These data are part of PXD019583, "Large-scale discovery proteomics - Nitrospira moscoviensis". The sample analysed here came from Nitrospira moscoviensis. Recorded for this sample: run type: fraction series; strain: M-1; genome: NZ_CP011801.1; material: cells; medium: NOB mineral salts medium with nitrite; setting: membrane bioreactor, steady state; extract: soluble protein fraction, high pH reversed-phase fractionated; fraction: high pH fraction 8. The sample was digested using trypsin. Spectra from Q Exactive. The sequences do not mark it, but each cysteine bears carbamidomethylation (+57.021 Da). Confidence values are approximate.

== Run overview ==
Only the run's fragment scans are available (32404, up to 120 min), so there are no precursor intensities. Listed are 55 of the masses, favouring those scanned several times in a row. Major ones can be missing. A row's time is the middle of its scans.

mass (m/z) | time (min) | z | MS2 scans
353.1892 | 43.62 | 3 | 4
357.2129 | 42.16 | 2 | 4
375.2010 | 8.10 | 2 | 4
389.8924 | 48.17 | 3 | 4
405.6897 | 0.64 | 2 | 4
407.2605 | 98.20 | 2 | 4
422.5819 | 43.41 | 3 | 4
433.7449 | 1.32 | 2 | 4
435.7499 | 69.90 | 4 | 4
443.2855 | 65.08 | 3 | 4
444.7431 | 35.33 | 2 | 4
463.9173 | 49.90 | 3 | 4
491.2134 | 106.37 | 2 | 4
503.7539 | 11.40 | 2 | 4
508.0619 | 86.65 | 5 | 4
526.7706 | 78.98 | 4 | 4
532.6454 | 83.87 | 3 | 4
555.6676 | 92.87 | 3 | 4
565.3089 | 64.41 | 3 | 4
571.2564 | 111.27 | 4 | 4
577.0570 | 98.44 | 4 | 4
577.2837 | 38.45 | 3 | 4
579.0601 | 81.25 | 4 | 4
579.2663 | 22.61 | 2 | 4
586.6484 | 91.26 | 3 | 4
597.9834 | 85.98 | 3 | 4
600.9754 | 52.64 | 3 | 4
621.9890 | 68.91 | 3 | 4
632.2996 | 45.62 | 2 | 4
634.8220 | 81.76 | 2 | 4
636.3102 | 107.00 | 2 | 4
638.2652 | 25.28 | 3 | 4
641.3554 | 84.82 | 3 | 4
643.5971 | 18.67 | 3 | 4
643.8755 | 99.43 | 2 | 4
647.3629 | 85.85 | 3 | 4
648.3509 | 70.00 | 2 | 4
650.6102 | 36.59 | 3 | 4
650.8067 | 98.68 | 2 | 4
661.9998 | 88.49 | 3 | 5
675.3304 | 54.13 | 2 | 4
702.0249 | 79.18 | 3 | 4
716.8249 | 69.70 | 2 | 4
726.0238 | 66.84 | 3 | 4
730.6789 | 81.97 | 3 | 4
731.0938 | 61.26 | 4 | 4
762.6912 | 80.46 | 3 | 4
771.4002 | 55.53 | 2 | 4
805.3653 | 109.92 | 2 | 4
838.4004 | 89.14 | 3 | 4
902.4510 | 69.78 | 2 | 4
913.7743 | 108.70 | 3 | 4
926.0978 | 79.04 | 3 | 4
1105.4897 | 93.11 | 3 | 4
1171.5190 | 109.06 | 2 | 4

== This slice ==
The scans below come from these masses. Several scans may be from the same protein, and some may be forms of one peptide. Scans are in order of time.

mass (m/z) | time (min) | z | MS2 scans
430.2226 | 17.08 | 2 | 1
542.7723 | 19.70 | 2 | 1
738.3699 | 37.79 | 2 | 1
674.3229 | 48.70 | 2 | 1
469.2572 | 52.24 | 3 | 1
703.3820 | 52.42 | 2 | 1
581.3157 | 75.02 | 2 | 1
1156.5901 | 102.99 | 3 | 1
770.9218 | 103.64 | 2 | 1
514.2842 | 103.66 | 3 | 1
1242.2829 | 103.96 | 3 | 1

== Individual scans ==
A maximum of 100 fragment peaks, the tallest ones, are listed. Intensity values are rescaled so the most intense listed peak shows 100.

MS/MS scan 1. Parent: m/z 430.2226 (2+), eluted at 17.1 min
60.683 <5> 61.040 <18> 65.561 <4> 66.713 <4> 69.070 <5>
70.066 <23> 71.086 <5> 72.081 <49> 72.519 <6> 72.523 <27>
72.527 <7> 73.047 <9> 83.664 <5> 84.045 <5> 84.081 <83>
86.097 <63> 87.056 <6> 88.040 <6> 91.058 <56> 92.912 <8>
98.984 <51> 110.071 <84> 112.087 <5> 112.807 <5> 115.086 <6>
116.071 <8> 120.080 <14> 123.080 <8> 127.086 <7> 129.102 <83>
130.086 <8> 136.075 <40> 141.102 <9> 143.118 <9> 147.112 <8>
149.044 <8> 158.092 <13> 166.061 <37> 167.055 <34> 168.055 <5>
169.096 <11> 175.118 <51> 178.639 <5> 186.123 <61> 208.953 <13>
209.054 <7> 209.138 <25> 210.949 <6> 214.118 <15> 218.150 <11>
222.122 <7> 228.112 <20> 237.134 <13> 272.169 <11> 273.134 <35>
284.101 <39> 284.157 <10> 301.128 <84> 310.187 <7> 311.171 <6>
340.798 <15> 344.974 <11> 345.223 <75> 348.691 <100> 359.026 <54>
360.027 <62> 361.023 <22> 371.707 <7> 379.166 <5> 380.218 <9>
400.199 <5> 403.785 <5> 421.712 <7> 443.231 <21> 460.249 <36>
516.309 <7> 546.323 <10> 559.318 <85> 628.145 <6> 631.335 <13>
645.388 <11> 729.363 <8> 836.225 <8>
Assigned peaks:
imm(V)	72.081
imm(L/I)	86.097
imm(D)	88.040
imm(H)	110.071
imm(R-NH3)	112.087
imm(Y)	136.075
y1-NH3+	158.092
y1+	175.118
int HV-CO	209.138
int HV	237.134
a2+	273.134
b2+	301.128
y3+	345.223
y6++	348.691
b3+	400.199
parent-NH3++	421.712
y4+	460.249
y5+	559.318
Peptide: YHVDGIR
Est. probability: 0.99
From: 1,4-alpha-glucan branching enzyme GlgB (glgB, A0A0K2GH17)

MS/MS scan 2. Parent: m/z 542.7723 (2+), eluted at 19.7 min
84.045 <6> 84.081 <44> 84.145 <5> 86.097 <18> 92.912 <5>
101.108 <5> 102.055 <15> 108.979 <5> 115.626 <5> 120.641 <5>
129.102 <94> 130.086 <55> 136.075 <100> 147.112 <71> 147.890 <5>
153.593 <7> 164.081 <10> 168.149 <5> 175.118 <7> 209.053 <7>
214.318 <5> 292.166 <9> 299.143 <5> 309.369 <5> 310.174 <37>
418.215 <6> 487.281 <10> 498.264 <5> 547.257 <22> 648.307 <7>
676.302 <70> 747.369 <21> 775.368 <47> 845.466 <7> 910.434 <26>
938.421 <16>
Assigned peaks:
imm(E-H2O)	84.045
imm(K-NH3)	84.081
imm(K)	101.108
imm(E)	102.055
y1-H2O+	129.102
y1-NH3+	130.086
imm(Y)	136.075
y1+	147.112
y2-H2O+	292.166
y2+	310.174
b3+	418.215
b4+	547.257
a5+	648.307
b5+	676.302
a6+	747.369
b6+	775.368
y7-H2O+	910.434
b7+	938.421
Peptide: RFNEEVYK
Est. probability: 0.99
From: 1,4-alpha-glucan branching enzyme GlgB (glgB, A0A0K2GH17)

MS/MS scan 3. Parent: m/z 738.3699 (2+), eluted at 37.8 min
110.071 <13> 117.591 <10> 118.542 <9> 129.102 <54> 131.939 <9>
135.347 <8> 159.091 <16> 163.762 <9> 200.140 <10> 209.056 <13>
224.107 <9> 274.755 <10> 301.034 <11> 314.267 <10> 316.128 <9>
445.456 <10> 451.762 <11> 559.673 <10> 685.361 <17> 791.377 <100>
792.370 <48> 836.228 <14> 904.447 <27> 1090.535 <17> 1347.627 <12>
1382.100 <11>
Assigned peaks:
imm(W)	159.091
b2+	200.140
int EW	316.128
b6+	685.361
y7+	791.377
y8+	904.447
y9+	1090.535
y12+	1347.627
Peptide: KAGEWIPNQYGGR
Est. probability: 0.90
From: 1,4-alpha-glucan branching enzyme GlgB (glgB, A0A0K2GH17)

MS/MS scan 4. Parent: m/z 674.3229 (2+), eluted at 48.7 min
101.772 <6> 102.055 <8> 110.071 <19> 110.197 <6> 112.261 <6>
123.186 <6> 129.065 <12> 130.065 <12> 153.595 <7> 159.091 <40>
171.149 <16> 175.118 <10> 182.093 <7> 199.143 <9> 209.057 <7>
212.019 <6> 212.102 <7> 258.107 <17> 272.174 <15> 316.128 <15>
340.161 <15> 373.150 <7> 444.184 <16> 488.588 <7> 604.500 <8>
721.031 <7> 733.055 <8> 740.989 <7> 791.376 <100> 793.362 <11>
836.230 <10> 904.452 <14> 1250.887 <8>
Assigned peaks:
imm(E)	102.055
b2+	129.065
imm(W)	159.091
y1+	175.118
int PN	212.102
b3+	258.107
int EW	316.128
int PNQ	340.161
int GEW	373.150
b4+	444.184
y7+	791.376
y8+	904.452
Peptide: AGEWIPNQYGGR
Est. probability: 0.90
From: 1,4-alpha-glucan branching enzyme GlgB (glgB, A0A0K2GH17)

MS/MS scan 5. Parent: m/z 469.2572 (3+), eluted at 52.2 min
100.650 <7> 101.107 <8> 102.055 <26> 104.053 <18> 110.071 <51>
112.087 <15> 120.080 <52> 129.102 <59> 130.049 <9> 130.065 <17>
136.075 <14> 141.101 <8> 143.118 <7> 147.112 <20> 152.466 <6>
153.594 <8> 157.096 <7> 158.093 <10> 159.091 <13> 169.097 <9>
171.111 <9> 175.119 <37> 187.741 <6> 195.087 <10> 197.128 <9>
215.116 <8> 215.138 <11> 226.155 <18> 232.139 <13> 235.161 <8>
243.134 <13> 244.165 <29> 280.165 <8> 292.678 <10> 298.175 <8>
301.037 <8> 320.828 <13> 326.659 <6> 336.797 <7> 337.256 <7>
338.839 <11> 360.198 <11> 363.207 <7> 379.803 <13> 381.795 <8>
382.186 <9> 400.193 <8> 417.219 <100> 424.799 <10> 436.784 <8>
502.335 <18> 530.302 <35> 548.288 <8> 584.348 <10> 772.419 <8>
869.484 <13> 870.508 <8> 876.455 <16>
Assigned peaks:
a1+	101.107
imm(E)	102.055
imm(M)	104.053
imm(R-NH3)	112.087
imm(F)	120.080
y1-NH3+	158.093
y1+	175.119
y2-NH3+	215.116
y2+	232.139
b3-H2O+	337.256
y3+	360.198
y4-NH3+	400.193
y4+	417.219
b4+	502.335
y5+	530.302
b8+	876.455
Peptide: KLLFMGGEIGQGR
Est. probability: 0.99
From: 1,4-alpha-glucan branching enzyme GlgB (glgB, A0A0K2GH17)

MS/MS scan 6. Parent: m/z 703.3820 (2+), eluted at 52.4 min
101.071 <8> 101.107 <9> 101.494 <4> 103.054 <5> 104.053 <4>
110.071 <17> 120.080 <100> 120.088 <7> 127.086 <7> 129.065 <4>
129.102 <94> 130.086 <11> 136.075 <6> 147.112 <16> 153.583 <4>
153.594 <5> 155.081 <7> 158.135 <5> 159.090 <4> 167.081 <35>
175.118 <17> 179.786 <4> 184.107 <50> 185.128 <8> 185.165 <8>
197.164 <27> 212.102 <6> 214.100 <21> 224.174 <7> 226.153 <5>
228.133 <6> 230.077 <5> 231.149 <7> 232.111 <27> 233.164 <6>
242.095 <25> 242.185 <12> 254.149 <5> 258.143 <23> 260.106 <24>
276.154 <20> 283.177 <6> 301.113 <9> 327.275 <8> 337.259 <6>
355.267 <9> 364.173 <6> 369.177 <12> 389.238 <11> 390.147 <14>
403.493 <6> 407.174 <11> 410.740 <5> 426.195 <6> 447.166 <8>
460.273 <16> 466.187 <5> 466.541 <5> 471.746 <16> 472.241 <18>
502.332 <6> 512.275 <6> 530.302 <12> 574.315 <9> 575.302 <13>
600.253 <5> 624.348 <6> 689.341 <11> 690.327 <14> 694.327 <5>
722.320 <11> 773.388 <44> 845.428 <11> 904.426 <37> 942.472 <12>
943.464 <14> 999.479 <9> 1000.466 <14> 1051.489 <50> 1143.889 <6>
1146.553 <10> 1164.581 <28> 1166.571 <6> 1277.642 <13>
Same neutral mass as scan 5, at another charge and at about the same time. Shared peaks include scan 5's b4+, y1+ and y5+.
Assigned peaks:
imm(Q)	101.071
a1+	101.107
imm(M)	104.053
imm(F)	120.080
y1+	175.118
b2-H2O+	224.174
b2+	242.185
a3+	327.275
b3-H2O+	337.259
b3+	355.267
b4+	502.332
y5+	530.302
y8+	773.388
y9+	904.426
y10+	1051.489
y11-H2O+	1146.553
y11+	1164.581
y12+	1277.642
Peptide: KLLFMGGEIGQGR
Est. probability: 0.99
From: 1,4-alpha-glucan branching enzyme GlgB (glgB, A0A0K2GH17)
Likely interfering peptide: QMFGPGVDNAIEK, charge 2, m/z 703.34; its peaks: y1+ 147.112, b2+ 260.106, y2+ 276.154, y3+ 389.238, b3+ 407.174, y4+ 460.273, y5+ 574.315, y6+ 689.341, y8+ 845.428

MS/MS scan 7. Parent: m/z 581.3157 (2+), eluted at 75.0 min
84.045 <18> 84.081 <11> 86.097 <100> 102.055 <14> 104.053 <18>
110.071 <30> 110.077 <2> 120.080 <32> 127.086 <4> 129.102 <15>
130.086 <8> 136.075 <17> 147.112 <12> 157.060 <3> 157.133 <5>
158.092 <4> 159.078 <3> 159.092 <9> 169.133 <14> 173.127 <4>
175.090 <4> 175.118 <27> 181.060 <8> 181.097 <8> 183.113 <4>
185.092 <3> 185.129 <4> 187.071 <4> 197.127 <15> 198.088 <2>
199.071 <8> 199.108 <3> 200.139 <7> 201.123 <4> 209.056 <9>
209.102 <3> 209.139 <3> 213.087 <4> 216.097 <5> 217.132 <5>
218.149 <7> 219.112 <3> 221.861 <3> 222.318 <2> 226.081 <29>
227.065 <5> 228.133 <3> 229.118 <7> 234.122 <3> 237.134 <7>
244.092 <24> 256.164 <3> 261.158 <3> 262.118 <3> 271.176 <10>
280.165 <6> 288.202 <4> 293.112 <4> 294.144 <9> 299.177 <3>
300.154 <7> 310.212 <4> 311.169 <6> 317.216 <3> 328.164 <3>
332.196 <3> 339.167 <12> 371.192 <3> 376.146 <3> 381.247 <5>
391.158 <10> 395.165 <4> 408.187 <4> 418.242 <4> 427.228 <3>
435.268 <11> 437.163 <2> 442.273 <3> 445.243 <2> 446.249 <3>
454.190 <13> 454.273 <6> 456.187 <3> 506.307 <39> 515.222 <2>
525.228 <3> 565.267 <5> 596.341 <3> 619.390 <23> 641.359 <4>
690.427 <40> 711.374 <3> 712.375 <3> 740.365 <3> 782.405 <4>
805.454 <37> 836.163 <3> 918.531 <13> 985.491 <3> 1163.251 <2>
Assigned peaks:
imm(E-H2O)	84.045
imm(L/I)	86.097
a1+	102.055
imm(F)	120.080
int AI-CO	157.133
y1-NH3+	158.092
y1+	175.118
int AI	185.129
int DA	187.071
int NL-CO	200.139
int LD-CO	201.123
a2+	216.097
int AF	219.112
b2-H2O+	226.081
b2-NH3+	227.065
int NL	228.133
int LD	229.118
b2+	244.092
int AIA	256.164
int FL	261.158
y2-NH3+	271.176
y2+	288.202
int LDA	300.154
int IAF	332.196
b3-H2O+	339.167
int DAIA	371.192
y3-NH3+	418.242
y3+	435.268
b4-H2O+	454.190
y4+	506.307
b5-H2O+	525.228
y5+	619.390
y6+	690.427
y7+	805.454
y8+	918.531
Peptide: ENLDAIAFLR
Est. probability: 0.99
From: 1,4-alpha-glucan branching enzyme GlgB (glgB, A0A0K2GH17)
Likely interfering peptide: FPTVPVIAMADAAHVAK, charge 3, m/z 579.98; its peaks: y1+ 147.112, y2+ 218.149, y3+ 317.216, b4+ 445.243, y4+ 454.273, b6+ 641.359, y7+ 711.374

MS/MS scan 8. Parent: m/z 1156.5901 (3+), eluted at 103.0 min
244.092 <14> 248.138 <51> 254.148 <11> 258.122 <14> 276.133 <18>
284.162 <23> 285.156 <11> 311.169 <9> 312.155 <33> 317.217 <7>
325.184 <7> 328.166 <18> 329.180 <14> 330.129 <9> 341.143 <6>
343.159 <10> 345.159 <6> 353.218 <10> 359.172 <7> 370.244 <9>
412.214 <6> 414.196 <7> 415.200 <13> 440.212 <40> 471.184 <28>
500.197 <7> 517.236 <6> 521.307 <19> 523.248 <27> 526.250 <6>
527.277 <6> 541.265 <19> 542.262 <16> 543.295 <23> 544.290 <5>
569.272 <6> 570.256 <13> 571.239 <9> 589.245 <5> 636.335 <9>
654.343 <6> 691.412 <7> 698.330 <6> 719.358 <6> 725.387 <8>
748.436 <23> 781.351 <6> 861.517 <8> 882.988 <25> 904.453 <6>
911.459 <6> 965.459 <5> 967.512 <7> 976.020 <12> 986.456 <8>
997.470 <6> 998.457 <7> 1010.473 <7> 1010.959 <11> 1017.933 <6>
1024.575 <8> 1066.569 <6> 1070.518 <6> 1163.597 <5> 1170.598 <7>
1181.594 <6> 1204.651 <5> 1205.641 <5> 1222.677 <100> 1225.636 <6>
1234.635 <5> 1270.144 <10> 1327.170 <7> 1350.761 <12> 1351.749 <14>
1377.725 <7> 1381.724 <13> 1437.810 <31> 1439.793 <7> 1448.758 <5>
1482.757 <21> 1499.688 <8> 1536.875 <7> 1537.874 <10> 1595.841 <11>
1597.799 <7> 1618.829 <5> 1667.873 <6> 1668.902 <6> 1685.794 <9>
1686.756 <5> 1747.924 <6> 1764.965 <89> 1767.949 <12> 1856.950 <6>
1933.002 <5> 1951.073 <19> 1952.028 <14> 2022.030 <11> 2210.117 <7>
Assigned peaks:
a2+	248.138
b2-H2O+	258.122
b2+	276.133
int GGLG	285.156
int VQT-H2O	311.169
int PDV	312.155
y3+	317.217
int PMV	328.166
int VQT	329.180
int AEE	330.129
int DVQ	343.159
int TAW	359.172
int PMVS	415.200
int PDVQ	440.212
b4-NH3+	471.184
y5+	521.307
int PMVSK	543.295
b5-H2O+	569.272
b5-NH3+	570.256
int PDVQTI	654.343
y7+	691.412
y8+	748.436
y9+	861.517
y17++	882.988
b8-H2O+	911.459
y18-NH3++	967.512
y18++	976.020
y10+	1024.575
y12-NH3+	1205.641
y12+	1222.677
y23-H2O++	1225.636
y23++	1234.635
y24++	1270.144
y13+	1350.761
y14+	1437.810
b14-H2O+	1499.688
y15+	1536.875
y15+ isotope	1537.874
b15-H2O+	1685.794
b15-NH3+	1686.756
y17-NH3+	1747.924
y17+	1764.965
Peptide: QFPDVQTIAEESTAWPMVSKPTYLGGLGFGLK
Est. probability: 0.90
From: 1,4-alpha-glucan branching enzyme GlgB (glgB, A0A0K2GH17)

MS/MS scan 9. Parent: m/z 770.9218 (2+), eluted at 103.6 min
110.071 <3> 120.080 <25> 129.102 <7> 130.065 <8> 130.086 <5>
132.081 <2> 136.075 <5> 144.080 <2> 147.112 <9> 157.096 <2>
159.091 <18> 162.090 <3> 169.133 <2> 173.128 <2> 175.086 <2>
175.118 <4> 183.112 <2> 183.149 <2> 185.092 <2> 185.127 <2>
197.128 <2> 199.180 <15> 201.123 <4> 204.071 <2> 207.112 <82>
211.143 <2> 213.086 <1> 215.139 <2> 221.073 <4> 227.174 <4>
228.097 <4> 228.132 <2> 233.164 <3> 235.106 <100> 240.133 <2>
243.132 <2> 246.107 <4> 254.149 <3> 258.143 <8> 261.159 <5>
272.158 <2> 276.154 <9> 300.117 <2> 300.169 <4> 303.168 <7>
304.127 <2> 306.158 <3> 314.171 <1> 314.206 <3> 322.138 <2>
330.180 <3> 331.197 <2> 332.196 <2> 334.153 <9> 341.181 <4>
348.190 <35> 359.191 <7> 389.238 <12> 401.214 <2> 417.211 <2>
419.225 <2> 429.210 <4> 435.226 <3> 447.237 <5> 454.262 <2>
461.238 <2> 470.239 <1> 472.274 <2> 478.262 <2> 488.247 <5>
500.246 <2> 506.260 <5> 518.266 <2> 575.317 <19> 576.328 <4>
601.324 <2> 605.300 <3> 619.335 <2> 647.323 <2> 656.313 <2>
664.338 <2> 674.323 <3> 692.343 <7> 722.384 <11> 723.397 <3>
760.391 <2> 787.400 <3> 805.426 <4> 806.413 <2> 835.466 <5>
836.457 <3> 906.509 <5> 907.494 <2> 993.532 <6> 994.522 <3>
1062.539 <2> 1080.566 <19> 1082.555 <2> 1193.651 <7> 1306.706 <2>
Assigned peaks:
imm(F)	120.080
y1-H2O+	129.102
y1-NH3+	130.086
y1+	147.112
imm(W)	159.091
int IS-CO	173.128
int IS-H2O	183.112
int AL	185.127
int LI-CO	199.180
int IS	201.123
a2+	207.112
int LE-CO	215.139
int LI	227.174
int SSA-H2O	228.097
int FL-CO	233.164
b2+	235.106
int LE	243.132
int SSA	246.107
int SAL-H2O	254.149
y2-H2O+	258.143
int FL	261.159
int SAL	272.158
y2+	276.154
int WL	300.169
int FW-CO	306.158
int LIS	314.206
b3-H2O+	330.180
int ALF	332.196
int FW	334.153
b3+	348.190
int ISSA	359.191
y3+	389.238
int SALF	419.225
int WLE	429.210
int LFW	447.237
y4+	575.317
y5+	722.384
y6+	835.466
y7+	906.509
y8+	993.532
y9+	1080.566
y10+	1193.651
Peptide: SFLISSALFWLEK
Est. probability: 0.99
From: 1,4-alpha-glucan branching enzyme GlgB (glgB, A0A0K2GH17)

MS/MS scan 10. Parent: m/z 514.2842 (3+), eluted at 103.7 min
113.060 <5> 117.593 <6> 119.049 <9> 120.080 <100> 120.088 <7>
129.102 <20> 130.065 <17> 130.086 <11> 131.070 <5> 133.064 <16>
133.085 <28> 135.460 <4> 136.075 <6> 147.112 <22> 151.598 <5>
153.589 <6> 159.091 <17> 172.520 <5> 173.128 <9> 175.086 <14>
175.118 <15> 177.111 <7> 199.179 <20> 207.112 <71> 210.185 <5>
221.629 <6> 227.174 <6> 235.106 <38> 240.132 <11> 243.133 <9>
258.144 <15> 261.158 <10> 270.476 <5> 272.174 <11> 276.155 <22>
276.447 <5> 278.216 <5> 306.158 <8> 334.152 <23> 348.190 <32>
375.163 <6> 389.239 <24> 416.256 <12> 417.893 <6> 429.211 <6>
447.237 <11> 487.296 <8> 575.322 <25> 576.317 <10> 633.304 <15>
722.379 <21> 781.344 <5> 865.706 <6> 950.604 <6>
Same neutral mass as scan 9, at another charge and at about the same time. Shared peaks include scan 9's b2+, b3+, y1+, y2+, y3+, y4+ and y5+.
Assigned peaks:
imm(F)	120.080
y1-H2O+	129.102
y1-NH3+	130.086
y1+	147.112
imm(W)	159.091
int LI-CO	199.179
a2+	207.112
int LI	227.174
b2+	235.106
int LE	243.133
y2-H2O+	258.144
int FL	261.158
y2+	276.155
int FW-CO	306.158
int FW	334.152
b3+	348.190
y3+	389.239
int WLE	429.211
int LFW	447.237
y4+	575.322
y5+	722.379
Peptide: SFLISSALFWLEK
Est. probability: 0.99
From: 1,4-alpha-glucan branching enzyme GlgB (glgB, A0A0K2GH17)

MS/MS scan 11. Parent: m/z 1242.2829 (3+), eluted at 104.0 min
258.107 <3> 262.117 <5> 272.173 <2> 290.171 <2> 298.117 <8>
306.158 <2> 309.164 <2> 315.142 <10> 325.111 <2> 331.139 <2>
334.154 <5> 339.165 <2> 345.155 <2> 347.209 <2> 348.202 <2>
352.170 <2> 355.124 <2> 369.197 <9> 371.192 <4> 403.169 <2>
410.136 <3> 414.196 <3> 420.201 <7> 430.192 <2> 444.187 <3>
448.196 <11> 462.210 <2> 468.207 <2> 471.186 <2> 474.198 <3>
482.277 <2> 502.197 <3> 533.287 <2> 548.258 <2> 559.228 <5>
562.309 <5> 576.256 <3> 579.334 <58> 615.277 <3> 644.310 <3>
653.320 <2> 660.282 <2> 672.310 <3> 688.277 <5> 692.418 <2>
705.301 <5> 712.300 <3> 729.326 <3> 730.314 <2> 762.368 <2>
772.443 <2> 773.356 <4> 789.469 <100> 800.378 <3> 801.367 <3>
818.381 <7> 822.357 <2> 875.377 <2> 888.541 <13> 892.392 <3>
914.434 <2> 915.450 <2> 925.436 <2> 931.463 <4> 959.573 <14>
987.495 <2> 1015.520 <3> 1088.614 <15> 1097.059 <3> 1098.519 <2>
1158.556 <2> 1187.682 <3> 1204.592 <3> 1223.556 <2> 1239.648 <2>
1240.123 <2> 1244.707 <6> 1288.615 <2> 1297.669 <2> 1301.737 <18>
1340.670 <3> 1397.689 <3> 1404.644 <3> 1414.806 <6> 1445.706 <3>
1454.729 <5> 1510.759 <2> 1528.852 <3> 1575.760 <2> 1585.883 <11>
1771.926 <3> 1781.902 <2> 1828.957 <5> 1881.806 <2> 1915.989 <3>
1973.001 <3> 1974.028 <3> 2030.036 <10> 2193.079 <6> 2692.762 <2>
Assigned peaks:
int QE	258.107
b3+	262.117
y5++	290.171
int FW-CO	306.158
int WQ	315.142
int SGW	331.139
int FW	334.154
int PLH	348.202
y3-NH3+	352.170
y3+	369.197
int QEL	371.192
a4+	420.201
b4-H2O+	430.192
int WQE	444.187
b4+	448.196
int FWQ	462.210
y4+	482.277
a5+	548.258
b5-NH3+	559.228
y5-NH3+	562.309
b5+	576.256
y5+	579.334
b6-NH3+	688.277
y6+	692.418
b6+	705.301
y7-NH3+	772.443
y7+	789.469
b7-H2O+	800.378
b7-NH3+	801.367
b7+	818.381
y8+	888.541
b8-NH3+	914.434
b8+	931.463
y9+	959.573
y21++	1015.520
y10+	1088.614
y22++	1097.059
y11+	1187.682
y25++	1239.648
y12+	1244.707
y13+	1301.737
y27++	1340.670
y28++	1397.689
y14+	1414.806
y29-NH3++	1445.706
y30++	1510.759
y15+	1528.852
y16+	1585.883
y17+	1771.926
y18+	1828.957
y19+	1915.989
y20+	1973.001
y21+	2030.036
y22+	2193.079
Peptide: GGFWQELLNSDATLYGGSGWGNLGGVEAVPIPLHGR
Est. probability: 0.99
From: 1,4-alpha-glucan branching enzyme GlgB (glgB, A0A0K2GH17)

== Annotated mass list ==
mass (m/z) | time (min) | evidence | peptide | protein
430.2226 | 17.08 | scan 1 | YHVDGIR | glgB
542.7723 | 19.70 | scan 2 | RFNEEVYK | glgB
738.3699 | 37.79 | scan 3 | KAGEWIPNQYGGR | glgB
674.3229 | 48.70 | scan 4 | AGEWIPNQYGGR | glgB
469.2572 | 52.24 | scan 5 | KLLFMGGEIGQGR | glgB
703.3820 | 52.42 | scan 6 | KLLFMGGEIGQGR | glgB
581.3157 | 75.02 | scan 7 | ENLDAIAFLR | glgB
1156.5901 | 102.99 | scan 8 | QFPDVQTIAEESTAWPMVSKPTYLGGLGFGLK | glgB
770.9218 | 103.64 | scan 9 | SFLISSALFWLEK | glgB
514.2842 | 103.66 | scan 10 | SFLISSALFWLEK | glgB
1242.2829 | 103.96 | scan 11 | GGFWQELLNSDATLYGGSGWGNLGGVEAVPIPLHGR | glgB

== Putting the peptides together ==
- Scans 1, 2, 3, 4, 5, 6, 7, 8, 9, 10 and 11: 9 peptides of 1,4-alpha-glucan branching enzyme GlgB (glgB, A0A0K2GH17). These scans cover residues 301-320, 335-397, 481-493 and 588-623 of its 645 residues.